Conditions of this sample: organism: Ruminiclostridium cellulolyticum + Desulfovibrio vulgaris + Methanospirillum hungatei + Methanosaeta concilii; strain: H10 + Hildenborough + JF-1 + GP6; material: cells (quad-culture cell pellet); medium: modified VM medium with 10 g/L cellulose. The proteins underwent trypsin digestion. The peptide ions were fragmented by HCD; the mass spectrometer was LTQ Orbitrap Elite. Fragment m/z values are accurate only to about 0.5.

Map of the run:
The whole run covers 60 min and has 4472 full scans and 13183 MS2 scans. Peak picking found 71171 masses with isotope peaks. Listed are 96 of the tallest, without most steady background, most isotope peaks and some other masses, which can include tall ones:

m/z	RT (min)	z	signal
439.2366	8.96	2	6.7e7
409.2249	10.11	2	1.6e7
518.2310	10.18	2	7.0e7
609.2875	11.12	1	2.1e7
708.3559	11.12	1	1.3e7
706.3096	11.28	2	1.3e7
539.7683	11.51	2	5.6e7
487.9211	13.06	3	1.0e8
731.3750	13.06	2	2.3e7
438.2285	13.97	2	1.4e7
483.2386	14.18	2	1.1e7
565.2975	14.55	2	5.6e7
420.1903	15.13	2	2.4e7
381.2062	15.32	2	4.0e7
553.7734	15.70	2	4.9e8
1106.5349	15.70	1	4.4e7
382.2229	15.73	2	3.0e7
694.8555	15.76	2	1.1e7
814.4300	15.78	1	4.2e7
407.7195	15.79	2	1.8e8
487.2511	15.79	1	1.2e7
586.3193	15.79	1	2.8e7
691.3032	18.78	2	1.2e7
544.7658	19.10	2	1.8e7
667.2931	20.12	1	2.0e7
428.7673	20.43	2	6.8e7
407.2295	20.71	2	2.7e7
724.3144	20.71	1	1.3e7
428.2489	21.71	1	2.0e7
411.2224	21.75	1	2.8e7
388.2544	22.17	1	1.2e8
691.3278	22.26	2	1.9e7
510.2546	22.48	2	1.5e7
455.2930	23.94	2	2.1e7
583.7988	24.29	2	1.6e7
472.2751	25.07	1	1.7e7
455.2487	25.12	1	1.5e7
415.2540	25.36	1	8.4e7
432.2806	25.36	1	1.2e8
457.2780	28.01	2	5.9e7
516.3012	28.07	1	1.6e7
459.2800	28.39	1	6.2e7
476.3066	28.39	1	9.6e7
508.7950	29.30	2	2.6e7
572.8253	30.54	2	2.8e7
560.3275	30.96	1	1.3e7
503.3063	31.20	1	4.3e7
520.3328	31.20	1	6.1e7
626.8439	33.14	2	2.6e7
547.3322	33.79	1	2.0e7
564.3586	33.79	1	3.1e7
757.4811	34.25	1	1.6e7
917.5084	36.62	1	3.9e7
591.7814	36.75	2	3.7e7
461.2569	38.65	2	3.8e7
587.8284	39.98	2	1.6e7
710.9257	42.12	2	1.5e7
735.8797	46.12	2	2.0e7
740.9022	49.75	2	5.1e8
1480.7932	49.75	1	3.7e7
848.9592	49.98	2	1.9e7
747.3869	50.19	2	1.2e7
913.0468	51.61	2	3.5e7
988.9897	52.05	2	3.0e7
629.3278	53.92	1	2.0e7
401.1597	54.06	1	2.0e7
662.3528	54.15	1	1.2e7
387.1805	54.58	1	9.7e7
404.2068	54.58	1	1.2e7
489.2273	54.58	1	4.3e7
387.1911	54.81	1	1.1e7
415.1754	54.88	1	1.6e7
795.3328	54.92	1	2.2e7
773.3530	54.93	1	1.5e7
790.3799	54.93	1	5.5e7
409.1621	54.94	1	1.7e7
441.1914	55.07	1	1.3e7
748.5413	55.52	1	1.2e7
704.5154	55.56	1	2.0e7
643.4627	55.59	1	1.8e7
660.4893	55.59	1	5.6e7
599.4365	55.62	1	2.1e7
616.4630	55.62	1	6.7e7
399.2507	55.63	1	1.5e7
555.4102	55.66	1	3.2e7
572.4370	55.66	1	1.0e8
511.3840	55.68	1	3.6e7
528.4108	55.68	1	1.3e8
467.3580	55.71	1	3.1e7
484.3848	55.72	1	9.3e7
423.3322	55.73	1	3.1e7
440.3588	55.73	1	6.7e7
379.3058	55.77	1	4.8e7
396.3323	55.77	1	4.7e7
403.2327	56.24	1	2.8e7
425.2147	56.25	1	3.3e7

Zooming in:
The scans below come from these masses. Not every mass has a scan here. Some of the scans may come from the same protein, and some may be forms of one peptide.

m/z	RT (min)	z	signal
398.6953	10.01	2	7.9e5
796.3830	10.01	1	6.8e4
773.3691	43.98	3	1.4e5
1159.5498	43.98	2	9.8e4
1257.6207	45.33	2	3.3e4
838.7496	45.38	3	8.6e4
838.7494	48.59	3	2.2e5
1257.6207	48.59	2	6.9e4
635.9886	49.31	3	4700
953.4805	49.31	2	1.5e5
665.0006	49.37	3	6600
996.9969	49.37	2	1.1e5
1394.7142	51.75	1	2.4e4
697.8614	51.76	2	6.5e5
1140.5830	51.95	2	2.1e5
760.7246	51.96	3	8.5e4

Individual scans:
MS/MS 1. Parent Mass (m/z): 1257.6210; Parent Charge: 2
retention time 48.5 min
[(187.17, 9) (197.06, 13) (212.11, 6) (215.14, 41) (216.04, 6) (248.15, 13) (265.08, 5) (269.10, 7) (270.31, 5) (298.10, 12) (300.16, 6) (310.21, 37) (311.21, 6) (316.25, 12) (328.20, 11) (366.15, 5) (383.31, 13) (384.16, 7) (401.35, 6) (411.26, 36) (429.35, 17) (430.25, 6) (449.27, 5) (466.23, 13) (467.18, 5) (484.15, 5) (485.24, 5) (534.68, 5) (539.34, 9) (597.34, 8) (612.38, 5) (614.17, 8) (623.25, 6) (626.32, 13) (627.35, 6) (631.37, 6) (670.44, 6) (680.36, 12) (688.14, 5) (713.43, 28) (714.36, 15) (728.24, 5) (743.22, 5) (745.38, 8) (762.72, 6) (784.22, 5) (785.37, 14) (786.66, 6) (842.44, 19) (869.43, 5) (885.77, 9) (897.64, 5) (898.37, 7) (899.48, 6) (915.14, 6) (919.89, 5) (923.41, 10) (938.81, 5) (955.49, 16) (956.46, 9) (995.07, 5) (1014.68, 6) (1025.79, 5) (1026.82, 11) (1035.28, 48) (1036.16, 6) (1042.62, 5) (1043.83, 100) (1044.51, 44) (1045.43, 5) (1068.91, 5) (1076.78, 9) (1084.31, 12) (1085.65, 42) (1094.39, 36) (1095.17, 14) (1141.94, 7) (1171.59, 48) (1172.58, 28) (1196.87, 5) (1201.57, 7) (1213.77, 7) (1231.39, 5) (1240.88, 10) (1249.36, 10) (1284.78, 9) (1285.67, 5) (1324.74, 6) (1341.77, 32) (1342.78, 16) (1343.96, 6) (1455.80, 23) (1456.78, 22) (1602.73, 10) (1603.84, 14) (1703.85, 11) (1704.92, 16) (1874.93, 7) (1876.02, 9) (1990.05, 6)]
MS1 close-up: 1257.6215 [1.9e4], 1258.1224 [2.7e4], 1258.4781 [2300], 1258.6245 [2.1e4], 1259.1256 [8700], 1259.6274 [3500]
Interpretation: ITLTPNGNTFNGISELQ(+0.98)SSQYTK (95%)
From: Cellulosome anchoring protein cohesin region (Ccel_0728, B8I7V0)
Matched peaks:
- a2, 187.17
- b2-H2O, 197.06
- b2, 215.14
- y2, 248.15
- a3, 300.16
- b3-H2O, 310.21
- b3, 328.20
- a4, 401.35
- y3, 411.26
- b4, 429.35
- b4 isotope, 430.25
- y4, 539.34
- a6, 612.38
- b6-NH3, 623.25
- y5, 626.32
- y5 isotope, 627.35
- b7-NH3, 680.36
- y6, 713.43
- y6 isotope, 714.36
- y7, 842.44
- y8, 955.49
- y8 isotope, 956.46
- y18 2+, 995.07
- b10-NH3, 1042.62
- y19 2+, 1043.83
- y20 2+, 1094.39
- y10, 1171.59
- y10 isotope, 1172.58
- b12-NH3, 1213.77
- y11, 1284.78
- y11 isotope, 1285.67
- y12-NH3, 1324.74
- y12, 1341.77
- y12 isotope, 1342.78
- y13, 1455.80
- y13 isotope, 1456.78
- y14, 1602.73
- y15, 1703.85
- y17, 1874.93
- y17 isotope, 1876.02

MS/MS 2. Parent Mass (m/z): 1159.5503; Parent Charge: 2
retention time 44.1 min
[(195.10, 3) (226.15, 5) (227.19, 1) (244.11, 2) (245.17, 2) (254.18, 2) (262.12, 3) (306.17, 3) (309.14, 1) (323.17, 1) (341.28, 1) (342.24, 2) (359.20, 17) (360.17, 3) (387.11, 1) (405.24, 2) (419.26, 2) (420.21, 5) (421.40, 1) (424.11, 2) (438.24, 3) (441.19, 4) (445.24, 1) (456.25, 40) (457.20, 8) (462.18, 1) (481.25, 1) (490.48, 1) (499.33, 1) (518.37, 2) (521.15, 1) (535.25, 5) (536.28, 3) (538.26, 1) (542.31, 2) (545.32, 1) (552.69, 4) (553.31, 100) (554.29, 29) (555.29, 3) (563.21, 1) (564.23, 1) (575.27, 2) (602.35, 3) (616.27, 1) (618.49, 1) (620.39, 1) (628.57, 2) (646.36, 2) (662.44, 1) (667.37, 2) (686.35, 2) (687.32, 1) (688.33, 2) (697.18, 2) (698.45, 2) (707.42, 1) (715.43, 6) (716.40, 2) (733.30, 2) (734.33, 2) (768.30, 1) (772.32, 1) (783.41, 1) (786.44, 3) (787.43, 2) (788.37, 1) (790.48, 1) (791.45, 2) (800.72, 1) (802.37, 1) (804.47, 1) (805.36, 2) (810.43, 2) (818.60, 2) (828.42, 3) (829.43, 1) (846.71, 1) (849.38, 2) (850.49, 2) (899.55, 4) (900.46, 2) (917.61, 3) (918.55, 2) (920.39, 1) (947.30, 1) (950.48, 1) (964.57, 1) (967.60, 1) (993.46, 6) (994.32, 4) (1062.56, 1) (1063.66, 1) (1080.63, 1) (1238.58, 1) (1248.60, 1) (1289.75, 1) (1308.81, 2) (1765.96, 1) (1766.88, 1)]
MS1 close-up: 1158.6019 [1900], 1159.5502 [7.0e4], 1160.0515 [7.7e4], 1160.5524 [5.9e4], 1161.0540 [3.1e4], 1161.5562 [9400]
Interpretation: ISAFVGGTLAYGSTPDGGNPPPQD (99%)
From: Cellulosome anchoring protein cohesin region (Ccel_0728, B8I7V0)
Matched peaks:
- y2, 262.12
- y3, 359.20
- y3 isotope, 360.17
- y4-H2O, 438.24
- y4, 456.25
- y4 isotope, 457.20
- b5, 518.37
- y5-H2O, 535.25
- y5, 553.31
- y5 isotope, 554.29
- b8-H2O, 715.43
- b8-H2O isotope, 716.40
- b9-H2O, 828.42
- b9-H2O isotope, 829.43
- b10-H2O, 899.55
- b10-H2O isotope, 900.46
- b10, 917.61
- b10 isotope, 918.55
- y10, 993.46
- y10 isotope, 994.32

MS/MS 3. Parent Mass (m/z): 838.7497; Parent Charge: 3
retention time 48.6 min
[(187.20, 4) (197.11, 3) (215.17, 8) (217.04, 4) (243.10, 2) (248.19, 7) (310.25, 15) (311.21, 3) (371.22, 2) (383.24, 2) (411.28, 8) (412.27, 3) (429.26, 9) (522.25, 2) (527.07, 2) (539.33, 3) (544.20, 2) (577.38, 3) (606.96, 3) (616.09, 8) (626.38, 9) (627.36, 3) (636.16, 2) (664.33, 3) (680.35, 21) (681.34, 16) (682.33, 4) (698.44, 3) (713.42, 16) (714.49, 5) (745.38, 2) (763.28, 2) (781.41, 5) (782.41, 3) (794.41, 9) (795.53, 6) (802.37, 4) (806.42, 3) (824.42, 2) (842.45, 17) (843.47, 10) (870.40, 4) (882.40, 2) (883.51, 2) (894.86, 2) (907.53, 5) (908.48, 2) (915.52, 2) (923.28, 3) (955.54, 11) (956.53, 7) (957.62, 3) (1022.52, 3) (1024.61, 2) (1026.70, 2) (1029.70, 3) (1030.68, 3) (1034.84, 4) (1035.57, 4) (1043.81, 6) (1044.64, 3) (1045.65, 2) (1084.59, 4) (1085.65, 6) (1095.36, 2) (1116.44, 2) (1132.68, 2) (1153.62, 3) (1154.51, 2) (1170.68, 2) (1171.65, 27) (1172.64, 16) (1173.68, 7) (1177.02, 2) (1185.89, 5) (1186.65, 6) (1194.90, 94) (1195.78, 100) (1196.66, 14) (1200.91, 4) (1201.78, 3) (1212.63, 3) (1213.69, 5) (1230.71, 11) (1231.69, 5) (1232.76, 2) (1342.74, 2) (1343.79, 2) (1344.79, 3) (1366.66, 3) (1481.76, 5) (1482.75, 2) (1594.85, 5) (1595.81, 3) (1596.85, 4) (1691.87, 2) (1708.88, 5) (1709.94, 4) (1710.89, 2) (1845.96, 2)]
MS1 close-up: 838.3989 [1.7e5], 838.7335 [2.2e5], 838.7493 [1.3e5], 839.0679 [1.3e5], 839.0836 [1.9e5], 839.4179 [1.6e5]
The same neutral mass as scan 1, in a different charge state and at about the same time. Shared peaks include scan 1's y2, y3, y4, y5, y6, y7, y8 and y10.
Interpretation: ITLTPNGNTFNGISELQ(+0.98)SSQYTK (95%)
From: Cellulosome anchoring protein cohesin region (Ccel_0728, B8I7V0)
Matched peaks:
- a2, 187.20
- b2, 215.17
- y2, 248.19
- b3-H2O, 310.25
- y3, 411.28
- y3 isotope, 412.27
- b4, 429.26
- y4, 539.33
- y5, 626.38
- y5 isotope, 627.36
- b7-NH3, 680.35
- y6, 713.42
- y6 isotope, 714.49
- b8-NH3, 794.41
- y7-H2O, 824.42
- y7, 842.45
- y7 isotope, 843.47
- y8, 955.54
- y8 isotope, 956.53
- y9, 1084.59
- y10-H2O, 1153.62
- y10-H2O isotope, 1154.51
- y10, 1171.65
- y10 isotope, 1172.64
- b12-H2O, 1212.63
- b12-NH3, 1213.69
- b12, 1230.71
- b12 isotope, 1231.69

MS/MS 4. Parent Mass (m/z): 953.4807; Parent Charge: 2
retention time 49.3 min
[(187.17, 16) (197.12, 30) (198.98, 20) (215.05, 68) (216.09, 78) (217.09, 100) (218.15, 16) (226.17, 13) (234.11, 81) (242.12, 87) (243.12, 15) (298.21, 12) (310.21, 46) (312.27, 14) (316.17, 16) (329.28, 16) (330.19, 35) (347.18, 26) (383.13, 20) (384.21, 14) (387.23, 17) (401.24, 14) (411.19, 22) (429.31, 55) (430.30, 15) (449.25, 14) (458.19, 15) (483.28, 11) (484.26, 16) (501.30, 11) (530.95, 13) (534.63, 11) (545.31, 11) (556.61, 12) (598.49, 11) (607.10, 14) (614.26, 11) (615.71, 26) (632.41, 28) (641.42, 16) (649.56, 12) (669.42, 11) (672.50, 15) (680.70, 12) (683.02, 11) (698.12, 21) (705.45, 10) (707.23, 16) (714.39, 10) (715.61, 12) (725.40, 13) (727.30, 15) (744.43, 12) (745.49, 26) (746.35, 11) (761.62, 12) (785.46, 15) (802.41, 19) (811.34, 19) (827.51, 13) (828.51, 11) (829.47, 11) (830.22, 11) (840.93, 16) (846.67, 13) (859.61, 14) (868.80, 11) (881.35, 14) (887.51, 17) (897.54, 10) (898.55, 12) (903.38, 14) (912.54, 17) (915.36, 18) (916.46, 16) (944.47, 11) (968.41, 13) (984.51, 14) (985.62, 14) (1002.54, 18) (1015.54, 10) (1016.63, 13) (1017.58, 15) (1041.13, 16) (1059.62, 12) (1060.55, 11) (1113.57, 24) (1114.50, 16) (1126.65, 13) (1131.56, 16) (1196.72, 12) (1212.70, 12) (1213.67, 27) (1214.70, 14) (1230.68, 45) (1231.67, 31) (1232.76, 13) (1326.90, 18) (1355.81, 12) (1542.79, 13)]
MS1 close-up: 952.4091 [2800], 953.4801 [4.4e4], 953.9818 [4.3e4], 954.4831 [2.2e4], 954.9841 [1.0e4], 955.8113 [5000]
Compared with scan 3, this peptide measures about 608.28 Da lighter. Recurring here: that scan's b2, b4 and b12. Moved by the same mass: that scan's y7 to 234.11 (y2 here), y8 to 347.18 (y3 here).
Interpretation: ITLTPNGNTFNGISELQS (90%)
From: Cellulosome anchoring protein cohesin region (Ccel_0728, B8I7V0)
Matched peaks:
- a2, 187.17
- b2-H2O, 197.12
- b2, 215.05
- y2-H2O, 216.09
- y2-NH3, 217.09
- y2, 234.11
- b3-H2O, 310.21
- y3-NH3 or y6-NH3 2+, 330.19
- y3, 347.18
- a4, 401.24
- b4-H2O, 411.19
- b4, 429.31
- b4 isotope, 430.30
- y4-H2O, 458.19
- a7, 669.42
- b8, 811.34
- b9, 912.54
- prec-H2O 2+, 944.47
- b10, 1059.62
- b12-NH3, 1213.67
- b12-NH3 isotope, 1214.70
- b12, 1230.68
- b12 isotope, 1231.67
- b15-NH3, 1542.79

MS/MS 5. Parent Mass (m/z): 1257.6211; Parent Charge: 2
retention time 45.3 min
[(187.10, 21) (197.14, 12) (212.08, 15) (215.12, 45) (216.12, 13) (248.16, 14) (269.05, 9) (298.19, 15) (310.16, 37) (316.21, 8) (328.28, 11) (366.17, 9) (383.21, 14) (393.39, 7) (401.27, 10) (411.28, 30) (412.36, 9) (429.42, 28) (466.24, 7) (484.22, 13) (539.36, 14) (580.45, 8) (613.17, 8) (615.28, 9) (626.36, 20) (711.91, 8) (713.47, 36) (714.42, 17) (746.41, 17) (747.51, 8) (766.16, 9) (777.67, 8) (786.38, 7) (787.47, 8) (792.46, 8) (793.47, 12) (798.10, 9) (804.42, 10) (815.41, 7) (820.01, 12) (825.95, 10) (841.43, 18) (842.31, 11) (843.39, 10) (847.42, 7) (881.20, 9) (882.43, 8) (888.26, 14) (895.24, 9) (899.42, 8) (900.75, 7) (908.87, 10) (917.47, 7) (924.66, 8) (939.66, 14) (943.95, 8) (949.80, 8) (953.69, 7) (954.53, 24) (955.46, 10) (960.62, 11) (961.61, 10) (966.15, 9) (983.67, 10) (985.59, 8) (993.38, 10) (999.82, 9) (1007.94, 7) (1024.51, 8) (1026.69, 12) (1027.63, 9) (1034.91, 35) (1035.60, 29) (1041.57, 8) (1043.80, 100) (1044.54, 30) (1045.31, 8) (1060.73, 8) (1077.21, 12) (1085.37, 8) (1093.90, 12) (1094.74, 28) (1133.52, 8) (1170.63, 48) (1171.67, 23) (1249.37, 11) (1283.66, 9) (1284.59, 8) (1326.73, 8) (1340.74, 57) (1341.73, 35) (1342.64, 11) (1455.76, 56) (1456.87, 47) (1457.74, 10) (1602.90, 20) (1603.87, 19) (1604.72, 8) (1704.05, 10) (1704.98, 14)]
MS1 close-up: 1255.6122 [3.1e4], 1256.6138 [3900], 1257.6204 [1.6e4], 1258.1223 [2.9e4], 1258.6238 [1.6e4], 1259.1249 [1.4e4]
The same precursor as scan 1, but 3 min earlier. A modification may sit on another residue here, which would move the fragments between the two sites. Recurring here: scan 1's b4, y2, y4, y5, y6, y13, y14 and y19 2+.
Interpretation: ITLTPNGNTFN(+0.98)GISELQSSQYTK (95%)
From: Cellulosome anchoring protein cohesin region (Ccel_0728, B8I7V0)
Matched peaks:
- b2-H2O, 197.14
- b2, 215.12
- y2, 248.16
- b3-H2O, 310.16
- b3, 328.28
- y3-H2O, 393.39
- a4, 401.27
- y3 or b4-H2O, 411.28
- b4, 429.42
- y4, 539.36
- y5, 626.36
- y6, 713.47
- y6 isotope, 714.42
- b8-H2O, 793.47
- y7, 841.43
- y7 isotope, 842.31
- y8, 954.53
- y8 isotope, 955.46
- b10-H2O, 1041.57
- y19 2+, 1043.80
- y10, 1170.63
- y10 isotope, 1171.67
- y11, 1283.66
- y11 isotope, 1284.59
- b13-H2O, 1326.73
- y12, 1340.74
- y12 isotope, 1341.73
- y13, 1455.76
- y13 isotope, 1456.87
- y14, 1602.90
- y14 isotope, 1603.87

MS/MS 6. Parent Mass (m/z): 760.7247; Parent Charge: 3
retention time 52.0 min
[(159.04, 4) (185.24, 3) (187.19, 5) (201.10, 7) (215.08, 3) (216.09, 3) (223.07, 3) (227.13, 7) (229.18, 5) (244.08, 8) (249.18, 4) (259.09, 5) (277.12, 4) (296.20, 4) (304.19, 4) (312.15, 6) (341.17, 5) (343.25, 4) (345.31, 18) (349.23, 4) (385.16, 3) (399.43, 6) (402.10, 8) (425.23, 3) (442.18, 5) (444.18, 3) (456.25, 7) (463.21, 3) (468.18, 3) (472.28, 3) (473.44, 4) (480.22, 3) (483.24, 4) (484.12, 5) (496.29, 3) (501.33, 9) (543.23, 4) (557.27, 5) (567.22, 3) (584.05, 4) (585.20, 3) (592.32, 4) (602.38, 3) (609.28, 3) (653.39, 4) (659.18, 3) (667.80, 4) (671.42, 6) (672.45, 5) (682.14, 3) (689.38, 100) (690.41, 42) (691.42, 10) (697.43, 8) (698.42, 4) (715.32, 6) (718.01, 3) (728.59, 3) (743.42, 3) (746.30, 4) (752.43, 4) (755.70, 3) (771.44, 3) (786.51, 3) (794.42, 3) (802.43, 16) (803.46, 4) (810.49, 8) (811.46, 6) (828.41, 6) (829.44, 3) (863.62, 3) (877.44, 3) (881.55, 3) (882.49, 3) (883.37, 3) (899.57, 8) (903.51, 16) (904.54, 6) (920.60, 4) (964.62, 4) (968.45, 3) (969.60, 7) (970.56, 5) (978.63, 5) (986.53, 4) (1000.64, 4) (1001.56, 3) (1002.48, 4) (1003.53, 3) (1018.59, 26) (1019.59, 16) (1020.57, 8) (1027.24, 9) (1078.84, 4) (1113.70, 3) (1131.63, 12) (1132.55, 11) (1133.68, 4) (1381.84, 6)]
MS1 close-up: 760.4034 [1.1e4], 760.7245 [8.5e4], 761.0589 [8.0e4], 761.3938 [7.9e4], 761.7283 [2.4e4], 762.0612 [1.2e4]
Interpretation: GTNEVTLLASYLN(+0.98)TLPENTTK (98%)
From: Cellulosome anchoring protein cohesin region (Ccel_0728, B8I7V0)
Matched peaks:
- b2, 159.04
- y6 2+, 345.31
- y3, 349.23
- b4, 402.10
- y4, 463.21
- b5, 501.33
- y5, 592.32
- b6, 602.38
- y6, 689.38
- y6 isotope, 690.41
- b7-H2O, 697.43
- b7, 715.32
- y7, 802.43
- y7 isotope, 803.46
- b8-H2O, 810.49
- b8, 828.41
- b8 isotope, 829.44
- b9, 899.57
- y8, 903.51
- y8 isotope, 904.54
- b10, 986.53
- y9, 1018.59
- y9 isotope, 1019.59
- y10, 1131.63
- y10 isotope, 1132.55
- y12, 1381.84

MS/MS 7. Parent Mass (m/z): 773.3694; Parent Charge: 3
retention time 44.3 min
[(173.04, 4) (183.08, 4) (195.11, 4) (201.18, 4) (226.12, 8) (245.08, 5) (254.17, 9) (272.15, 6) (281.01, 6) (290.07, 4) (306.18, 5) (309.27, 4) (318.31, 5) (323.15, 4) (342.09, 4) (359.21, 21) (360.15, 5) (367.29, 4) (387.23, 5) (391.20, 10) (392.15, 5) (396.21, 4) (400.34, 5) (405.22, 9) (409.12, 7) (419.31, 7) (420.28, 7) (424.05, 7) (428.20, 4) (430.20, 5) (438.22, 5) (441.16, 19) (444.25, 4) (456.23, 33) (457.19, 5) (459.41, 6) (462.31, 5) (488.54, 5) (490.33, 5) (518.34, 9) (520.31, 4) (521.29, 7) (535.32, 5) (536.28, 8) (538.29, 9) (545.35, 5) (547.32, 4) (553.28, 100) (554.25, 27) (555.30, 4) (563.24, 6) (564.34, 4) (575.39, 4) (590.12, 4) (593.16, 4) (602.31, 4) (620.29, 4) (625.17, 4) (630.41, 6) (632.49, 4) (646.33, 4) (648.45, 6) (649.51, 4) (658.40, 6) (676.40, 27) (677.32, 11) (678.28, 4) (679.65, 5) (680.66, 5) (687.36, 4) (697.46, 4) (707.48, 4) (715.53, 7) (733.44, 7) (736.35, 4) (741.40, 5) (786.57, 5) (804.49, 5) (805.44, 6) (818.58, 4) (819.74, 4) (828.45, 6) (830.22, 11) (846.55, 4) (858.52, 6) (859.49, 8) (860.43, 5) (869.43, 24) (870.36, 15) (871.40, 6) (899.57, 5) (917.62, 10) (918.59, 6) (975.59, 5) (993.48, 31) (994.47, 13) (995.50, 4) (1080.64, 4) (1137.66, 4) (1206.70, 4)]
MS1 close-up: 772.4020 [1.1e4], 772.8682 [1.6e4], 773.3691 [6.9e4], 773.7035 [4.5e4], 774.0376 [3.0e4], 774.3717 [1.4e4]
Same neutral mass as scan 2, at another charge and at about the same time. Shared peaks include that scan's b5, b10, y3, y4, y5 and y10.
Interpretation: ISAFVGGTLAYGSTPDGGNPPPQD (99%)
From: Cellulosome anchoring protein cohesin region (Ccel_0728, B8I7V0)
Matched peaks:
- b2, 201.18
- y2-NH3, 245.08
- b3-H2O, 254.17
- b3, 272.15
- y3, 359.21
- y3 isotope, 360.15
- a4, 391.20
- b4, 419.31
- y4-H2O, 438.22
- y4, 456.23
- y4 isotope, 457.19
- b5, 518.34
- y5-H2O, 535.32
- y5-NH3, 536.28
- y5, 553.28
- y5 isotope, 554.25
- b6, 575.39
- b8, 733.44
- b9, 846.55
- b10-H2O, 899.57
- b10, 917.62
- b10 isotope, 918.59
- y10, 993.48
- y10 isotope, 994.47
- b11, 1080.64
- b12, 1137.66

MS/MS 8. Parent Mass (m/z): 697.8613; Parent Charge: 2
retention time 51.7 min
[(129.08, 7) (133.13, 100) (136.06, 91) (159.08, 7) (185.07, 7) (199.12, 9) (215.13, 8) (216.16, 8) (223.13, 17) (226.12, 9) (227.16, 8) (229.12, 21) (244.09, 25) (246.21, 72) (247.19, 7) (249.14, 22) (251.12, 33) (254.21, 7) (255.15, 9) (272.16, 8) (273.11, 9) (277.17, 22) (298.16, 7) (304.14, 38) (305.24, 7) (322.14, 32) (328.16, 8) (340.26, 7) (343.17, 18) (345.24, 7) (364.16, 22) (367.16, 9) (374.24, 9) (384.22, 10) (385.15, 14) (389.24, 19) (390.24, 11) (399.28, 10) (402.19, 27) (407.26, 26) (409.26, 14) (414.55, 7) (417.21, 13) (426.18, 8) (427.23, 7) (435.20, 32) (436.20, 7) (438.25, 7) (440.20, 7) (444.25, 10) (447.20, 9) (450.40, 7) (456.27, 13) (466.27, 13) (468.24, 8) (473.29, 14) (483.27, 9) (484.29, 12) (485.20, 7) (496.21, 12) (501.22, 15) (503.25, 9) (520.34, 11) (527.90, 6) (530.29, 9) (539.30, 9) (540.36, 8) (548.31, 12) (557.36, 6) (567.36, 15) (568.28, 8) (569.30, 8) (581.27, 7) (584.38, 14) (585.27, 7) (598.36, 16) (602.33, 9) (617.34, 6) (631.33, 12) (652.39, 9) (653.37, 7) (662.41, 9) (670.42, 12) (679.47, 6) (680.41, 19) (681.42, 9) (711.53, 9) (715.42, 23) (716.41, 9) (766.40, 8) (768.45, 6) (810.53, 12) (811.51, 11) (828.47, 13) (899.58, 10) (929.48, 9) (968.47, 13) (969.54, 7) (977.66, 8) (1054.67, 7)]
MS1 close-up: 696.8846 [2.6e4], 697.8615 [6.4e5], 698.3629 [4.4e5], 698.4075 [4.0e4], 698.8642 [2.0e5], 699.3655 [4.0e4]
Compared with scan 6, the neutral mass is about 885.44 Da lighter. Recurring here: that scan's b2, b4, b5, b6, b7, b8 and b9. Shifted by that mass: that scan's y9 to 133.13 (y1 here), y10 to 246.21 (y2 here), y12 to 496.21 (y4 here).
Interpretation: GTNEVTLLASYLN (99%)
From: Cellulosome anchoring protein cohesin region (Ccel_0728, B8I7V0)
Matched peaks:
- y1, 133.13
- immonium Y, 136.06
- b2, 159.08
- y2-NH3, 229.12
- y2, 246.21
- b3-H2O, 255.15
- b3, 273.11
- a4, 374.24
- b4-H2O, 384.22
- b4-NH3, 385.15
- b4, 402.19
- y3, 409.26
- a5, 473.29
- b5-H2O, 483.27
- b5-NH3, 484.29
- y4, 496.21
- b5, 501.22
- y5, 567.36
- y5 isotope, 568.28
- b6-H2O, 584.38
- b6, 602.33
- y6-H2O, 662.41
- y6, 680.41
- y6 isotope, 681.42
- b7, 715.42
- b7 isotope, 716.41
- b8-H2O, 810.53
- b8, 828.47
- b9, 899.58
- b10-H2O, 968.47

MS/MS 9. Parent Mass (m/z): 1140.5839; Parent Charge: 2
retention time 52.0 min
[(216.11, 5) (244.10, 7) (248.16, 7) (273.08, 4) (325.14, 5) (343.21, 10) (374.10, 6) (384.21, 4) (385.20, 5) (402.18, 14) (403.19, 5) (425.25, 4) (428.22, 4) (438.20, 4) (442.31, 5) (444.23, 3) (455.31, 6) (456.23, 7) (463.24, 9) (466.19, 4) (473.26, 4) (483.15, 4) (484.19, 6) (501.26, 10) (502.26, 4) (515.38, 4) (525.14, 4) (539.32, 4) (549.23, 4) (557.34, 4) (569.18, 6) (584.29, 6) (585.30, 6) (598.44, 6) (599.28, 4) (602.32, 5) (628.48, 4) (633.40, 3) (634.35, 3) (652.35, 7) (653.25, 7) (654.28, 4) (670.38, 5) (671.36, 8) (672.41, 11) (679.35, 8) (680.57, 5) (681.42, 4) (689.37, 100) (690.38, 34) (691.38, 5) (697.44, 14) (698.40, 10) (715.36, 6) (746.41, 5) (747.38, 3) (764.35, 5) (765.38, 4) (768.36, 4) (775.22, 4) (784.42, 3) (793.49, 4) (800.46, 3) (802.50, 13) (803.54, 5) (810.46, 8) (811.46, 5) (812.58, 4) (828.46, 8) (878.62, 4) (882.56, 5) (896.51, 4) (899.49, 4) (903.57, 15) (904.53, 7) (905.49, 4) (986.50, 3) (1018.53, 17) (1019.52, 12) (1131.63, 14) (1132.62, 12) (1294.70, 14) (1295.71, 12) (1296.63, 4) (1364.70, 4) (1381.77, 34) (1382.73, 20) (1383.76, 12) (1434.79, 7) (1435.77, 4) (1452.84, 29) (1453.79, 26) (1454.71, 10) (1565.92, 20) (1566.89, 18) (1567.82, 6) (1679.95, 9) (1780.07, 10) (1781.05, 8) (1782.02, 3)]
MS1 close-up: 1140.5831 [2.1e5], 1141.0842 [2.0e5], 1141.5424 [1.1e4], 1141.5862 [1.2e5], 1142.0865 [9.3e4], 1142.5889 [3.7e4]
The same neutral mass as scan 6, at another charge and at about the same time. Recurring here: scan 6's b9, b10, y4, y6, y7, y8, y9 and y12.
Interpretation: GTNEVTLLASYLN(+0.98)TLPENTTK (98%)
From: Cellulosome anchoring protein cohesin region (Ccel_0728, B8I7V0)
Matched peaks:
- y2, 248.16
- b3, 273.08
- b4-H2O, 384.21
- b4-NH3, 385.20
- b4, 402.18
- b4 isotope, 403.19
- y4, 463.24
- a5, 473.26
- b5-NH3, 484.19
- b5, 501.26
- b5 isotope, 502.26
- b6-H2O, 584.29
- b6, 602.32
- y6-H2O, 671.36
- y6-NH3, 672.41
- y6, 689.37
- y6 isotope, 690.38
- b7-H2O, 697.44
- b7, 715.36
- y7-H2O, 784.42
- a8, 800.46
- y7, 802.50
- y7 isotope, 803.54
- b8-H2O, 810.46
- b8, 828.46
- b9-NH3, 882.56
- b9, 899.49
- y8, 903.57
- y8 isotope, 904.53
- b10, 986.50
- y9, 1018.53
- y9 isotope, 1019.52
- y11, 1294.70
- y11 isotope, 1295.71
- y12-NH3, 1364.70
- y12, 1381.77
- y12 isotope, 1382.73
- y13-H2O, 1434.79
- y13, 1452.84
- y13 isotope, 1453.79
- y14, 1565.92
- y14 isotope, 1566.89
- y16, 1780.07
- y16 isotope, 1781.05

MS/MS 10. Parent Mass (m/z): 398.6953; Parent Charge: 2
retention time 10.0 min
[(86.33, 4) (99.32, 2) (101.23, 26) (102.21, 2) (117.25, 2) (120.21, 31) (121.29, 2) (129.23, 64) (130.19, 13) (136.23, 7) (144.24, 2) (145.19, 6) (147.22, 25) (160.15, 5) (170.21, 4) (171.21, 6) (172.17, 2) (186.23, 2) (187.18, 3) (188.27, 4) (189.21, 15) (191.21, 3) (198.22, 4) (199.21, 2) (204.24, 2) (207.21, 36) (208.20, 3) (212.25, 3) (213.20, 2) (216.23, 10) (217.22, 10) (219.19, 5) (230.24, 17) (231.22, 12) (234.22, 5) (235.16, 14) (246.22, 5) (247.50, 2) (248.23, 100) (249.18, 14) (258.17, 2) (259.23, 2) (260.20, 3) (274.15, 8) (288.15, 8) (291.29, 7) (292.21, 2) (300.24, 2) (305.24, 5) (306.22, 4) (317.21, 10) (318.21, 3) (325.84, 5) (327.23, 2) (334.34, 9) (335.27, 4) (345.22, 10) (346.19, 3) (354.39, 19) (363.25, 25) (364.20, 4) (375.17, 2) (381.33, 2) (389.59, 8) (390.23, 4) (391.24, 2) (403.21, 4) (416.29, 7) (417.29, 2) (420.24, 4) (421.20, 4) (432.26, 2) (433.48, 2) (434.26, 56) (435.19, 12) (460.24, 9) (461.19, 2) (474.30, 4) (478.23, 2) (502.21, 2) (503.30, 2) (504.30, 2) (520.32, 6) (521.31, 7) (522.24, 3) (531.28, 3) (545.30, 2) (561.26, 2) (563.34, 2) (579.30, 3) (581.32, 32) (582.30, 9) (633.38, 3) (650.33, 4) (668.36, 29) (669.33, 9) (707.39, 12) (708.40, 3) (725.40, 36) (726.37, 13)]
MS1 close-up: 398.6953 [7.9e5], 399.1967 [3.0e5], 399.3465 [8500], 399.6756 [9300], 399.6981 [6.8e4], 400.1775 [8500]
Interpretation: AGSFADTK (99%)
From: Cellulosome anchoring protein cohesin region (Ccel_0728, B8I7V0)
Matched peaks:
- a2, 101.23
- immonium F, 120.21
- b2 or y1-H2O, 129.23
- y1, 147.22
- b3-H2O, 198.22
- b3, 216.23
- y2-H2O, 230.24
- y2, 248.23
- b4-H2O or y3-H2O, 345.22
- y7-H2O 2+, 354.39
- y3 or b4, 363.25
- y4, 434.26
- y4 isotope, 435.19
- b6-H2O, 531.28
- y5-H2O, 563.34
- y5, 581.32
- y5 isotope, 582.30
- y6, 668.36
- y6 isotope, 669.33
- y7-H2O, 707.39
- y7, 725.40
- y7 isotope, 726.37

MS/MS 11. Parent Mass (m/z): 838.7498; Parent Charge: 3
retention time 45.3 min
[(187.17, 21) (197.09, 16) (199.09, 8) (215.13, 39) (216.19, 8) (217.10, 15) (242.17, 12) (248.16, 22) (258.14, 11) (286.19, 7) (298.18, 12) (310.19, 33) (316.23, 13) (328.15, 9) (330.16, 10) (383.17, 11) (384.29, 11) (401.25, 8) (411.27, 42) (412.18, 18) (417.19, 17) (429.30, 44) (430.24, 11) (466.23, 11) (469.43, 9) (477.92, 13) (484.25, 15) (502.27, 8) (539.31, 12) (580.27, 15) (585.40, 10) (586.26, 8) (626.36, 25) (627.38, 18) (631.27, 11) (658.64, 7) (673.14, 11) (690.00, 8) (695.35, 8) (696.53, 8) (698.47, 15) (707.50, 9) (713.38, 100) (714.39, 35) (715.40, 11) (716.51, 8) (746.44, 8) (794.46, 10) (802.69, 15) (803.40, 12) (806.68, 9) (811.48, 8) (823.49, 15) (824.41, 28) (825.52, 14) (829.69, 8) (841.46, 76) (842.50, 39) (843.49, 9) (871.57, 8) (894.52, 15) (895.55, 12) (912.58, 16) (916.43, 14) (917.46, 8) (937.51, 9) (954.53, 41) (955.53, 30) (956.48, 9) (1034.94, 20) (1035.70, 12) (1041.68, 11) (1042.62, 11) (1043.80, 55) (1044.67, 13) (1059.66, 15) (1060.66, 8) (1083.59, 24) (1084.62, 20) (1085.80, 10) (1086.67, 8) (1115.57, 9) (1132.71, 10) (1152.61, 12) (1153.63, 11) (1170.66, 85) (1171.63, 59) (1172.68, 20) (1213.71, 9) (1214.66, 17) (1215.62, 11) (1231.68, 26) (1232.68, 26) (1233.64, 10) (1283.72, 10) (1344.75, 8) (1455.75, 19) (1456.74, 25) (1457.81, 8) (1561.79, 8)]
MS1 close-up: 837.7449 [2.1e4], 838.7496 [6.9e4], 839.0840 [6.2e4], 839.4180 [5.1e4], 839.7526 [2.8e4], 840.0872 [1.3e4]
Same neutral mass as scan 5, in a different charge state and at about the same time. Shared peaks include that scan's y5, y6, y7, y8, y10, y11, y13 and y19 2+.
Interpretation: ITLTPNGNTFN(+0.98)GISELQSSQYTK (90%)
From: Cellulosome anchoring protein cohesin region (Ccel_0728, B8I7V0)
Matched peaks:
- a2, 187.17
- b2, 215.13
- y2, 248.16
- b3-H2O, 310.19
- y3, 411.27
- b4, 429.30
- b4 isotope, 430.24
- y8 2+, 477.92
- y4, 539.31
- y5, 626.36
- b13 2+, 673.14
- y6-H2O, 695.35
- b14-H2O 2+, 707.50
- y6, 713.38
- y6 isotope, 714.39
- b8-NH3, 794.46
- b8, 811.48
- y7-NH3, 824.41
- y7-NH3 isotope, 825.52
- y7, 841.46
- y7 isotope, 842.50
- b9-H2O, 894.52
- b9, 912.58
- y8-NH3, 937.51
- y8, 954.53
- y8 isotope, 955.53
- y19 2+, 1043.80
- b10, 1059.66
- b10 isotope, 1060.66
- y9, 1083.59
- y9 isotope, 1084.62
- y10-H2O, 1152.61
- y10-H2O isotope, 1153.63
- y10, 1170.66
- y10 isotope, 1171.63
- b12, 1231.68
- b12 isotope, 1232.68
- y11, 1283.72
- b13, 1344.75
- y13, 1455.75

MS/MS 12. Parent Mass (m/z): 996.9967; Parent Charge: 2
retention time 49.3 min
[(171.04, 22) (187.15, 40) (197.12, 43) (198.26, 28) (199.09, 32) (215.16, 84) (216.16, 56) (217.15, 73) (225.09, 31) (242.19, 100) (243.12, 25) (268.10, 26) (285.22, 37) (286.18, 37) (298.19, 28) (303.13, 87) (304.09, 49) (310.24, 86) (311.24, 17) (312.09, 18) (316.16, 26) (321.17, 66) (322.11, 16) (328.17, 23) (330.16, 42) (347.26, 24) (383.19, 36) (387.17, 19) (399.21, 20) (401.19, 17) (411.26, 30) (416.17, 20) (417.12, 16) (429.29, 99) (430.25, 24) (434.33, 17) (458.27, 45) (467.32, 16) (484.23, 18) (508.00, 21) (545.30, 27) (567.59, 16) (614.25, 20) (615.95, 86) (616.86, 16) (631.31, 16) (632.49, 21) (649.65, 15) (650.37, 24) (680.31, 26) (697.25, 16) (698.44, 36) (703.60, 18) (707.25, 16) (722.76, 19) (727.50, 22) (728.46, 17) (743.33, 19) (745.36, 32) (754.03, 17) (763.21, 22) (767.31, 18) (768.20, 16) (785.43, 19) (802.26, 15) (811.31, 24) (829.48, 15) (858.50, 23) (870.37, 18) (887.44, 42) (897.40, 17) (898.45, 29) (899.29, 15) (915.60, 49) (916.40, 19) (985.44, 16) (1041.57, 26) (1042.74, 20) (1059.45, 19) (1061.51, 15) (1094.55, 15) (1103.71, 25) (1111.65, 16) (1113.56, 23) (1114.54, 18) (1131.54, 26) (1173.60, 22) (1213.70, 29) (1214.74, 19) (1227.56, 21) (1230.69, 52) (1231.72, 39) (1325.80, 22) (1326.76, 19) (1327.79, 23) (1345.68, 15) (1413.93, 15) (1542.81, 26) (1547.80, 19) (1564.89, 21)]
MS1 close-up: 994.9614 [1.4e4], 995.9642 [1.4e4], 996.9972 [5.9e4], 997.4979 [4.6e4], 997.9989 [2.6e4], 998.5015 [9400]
Relative to scan 4, the neutral mass is about 87.03 Da heavier. The peaks in common include scan 4's b2, b4, b8, b10 and b12. Shifted by that mass: that scan's y2 to 321.17 (y3 here), y3 to 434.33 (y4 here).
Interpretation: ITLTPNGNTFNGISELQSS (99%)
From: Cellulosome anchoring protein cohesin region (Ccel_0728, B8I7V0)
Matched peaks:
- a2, 187.15
- b2-H2O, 197.12
- b2, 215.16
- b3-H2O, 310.24
- y3, 321.17
- b3, 328.17
- b4-H2O, 411.26
- y4-H2O, 416.17
- b4, 429.29
- b4 isotope, 430.25
- y4, 434.33
- y5-H2O, 545.30
- y6, 650.37
- b7-NH3, 680.31
- b7, 697.25
- y7, 763.21
- b8, 811.31
- b10-H2O, 1041.57
- b10-H2O isotope, 1042.74
- b10, 1059.45
- b11, 1173.60
- b12-NH3, 1213.70
- b12-NH3 isotope, 1214.74
- b12, 1230.69
- b12 isotope, 1231.72
- b13-H2O, 1325.80
- b13-H2O isotope, 1326.76
- b15-NH3, 1542.81
- y15, 1564.89

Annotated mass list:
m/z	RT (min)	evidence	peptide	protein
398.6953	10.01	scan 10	AGSFADTK	Cellulosome anchoring protein cohesin region (B8I7V0)
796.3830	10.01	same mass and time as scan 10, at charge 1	AGSFADTK	Cellulosome anchoring protein cohesin region (B8I7V0)
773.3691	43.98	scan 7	ISAFVGGTLAYGSTPDGGNPPPQD	Cellulosome anchoring protein cohesin region (B8I7V0)
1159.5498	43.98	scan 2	ISAFVGGTLAYGSTPDGGNPPPQD	Cellulosome anchoring protein cohesin region (B8I7V0)
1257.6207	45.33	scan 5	ITLTPNGNTFN(+0.98)GISELQSSQYTK	Cellulosome anchoring protein cohesin region (B8I7V0)
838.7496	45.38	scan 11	ITLTPNGNTFN(+0.98)GISELQSSQYTK	Cellulosome anchoring protein cohesin region (B8I7V0)
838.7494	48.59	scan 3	ITLTPNGNTFNGISELQ(+0.98)SSQYTK	Cellulosome anchoring protein cohesin region (B8I7V0)
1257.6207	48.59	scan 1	ITLTPNGNTFNGISELQ(+0.98)SSQYTK	Cellulosome anchoring protein cohesin region (B8I7V0)
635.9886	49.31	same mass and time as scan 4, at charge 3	ITLTPNGNTFNGISELQS	Cellulosome anchoring protein cohesin region (B8I7V0)
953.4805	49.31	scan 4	ITLTPNGNTFNGISELQS	Cellulosome anchoring protein cohesin region (B8I7V0)
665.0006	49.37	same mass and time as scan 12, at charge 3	ITLTPNGNTFNGISELQSS	Cellulosome anchoring protein cohesin region (B8I7V0)
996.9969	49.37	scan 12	ITLTPNGNTFNGISELQSS	Cellulosome anchoring protein cohesin region (B8I7V0)
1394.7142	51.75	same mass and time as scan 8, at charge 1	GTNEVTLLASYLN	Cellulosome anchoring protein cohesin region (B8I7V0)
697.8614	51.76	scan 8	GTNEVTLLASYLN	Cellulosome anchoring protein cohesin region (B8I7V0)
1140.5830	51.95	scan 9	GTNEVTLLASYLN(+0.98)TLPENTTK	Cellulosome anchoring protein cohesin region (B8I7V0)
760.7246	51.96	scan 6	GTNEVTLLASYLN(+0.98)TLPENTTK	Cellulosome anchoring protein cohesin region (B8I7V0)

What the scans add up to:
- Scans 1, 2, 3, 4, 5, 6, 7, 8, 9, 10, 11 and 12: 7 peptides of Cellulosome anchoring protein cohesin region (Ccel_0728, B8I7V0). These scans cover residues 173-196 and 208-259 of its 1546 residues.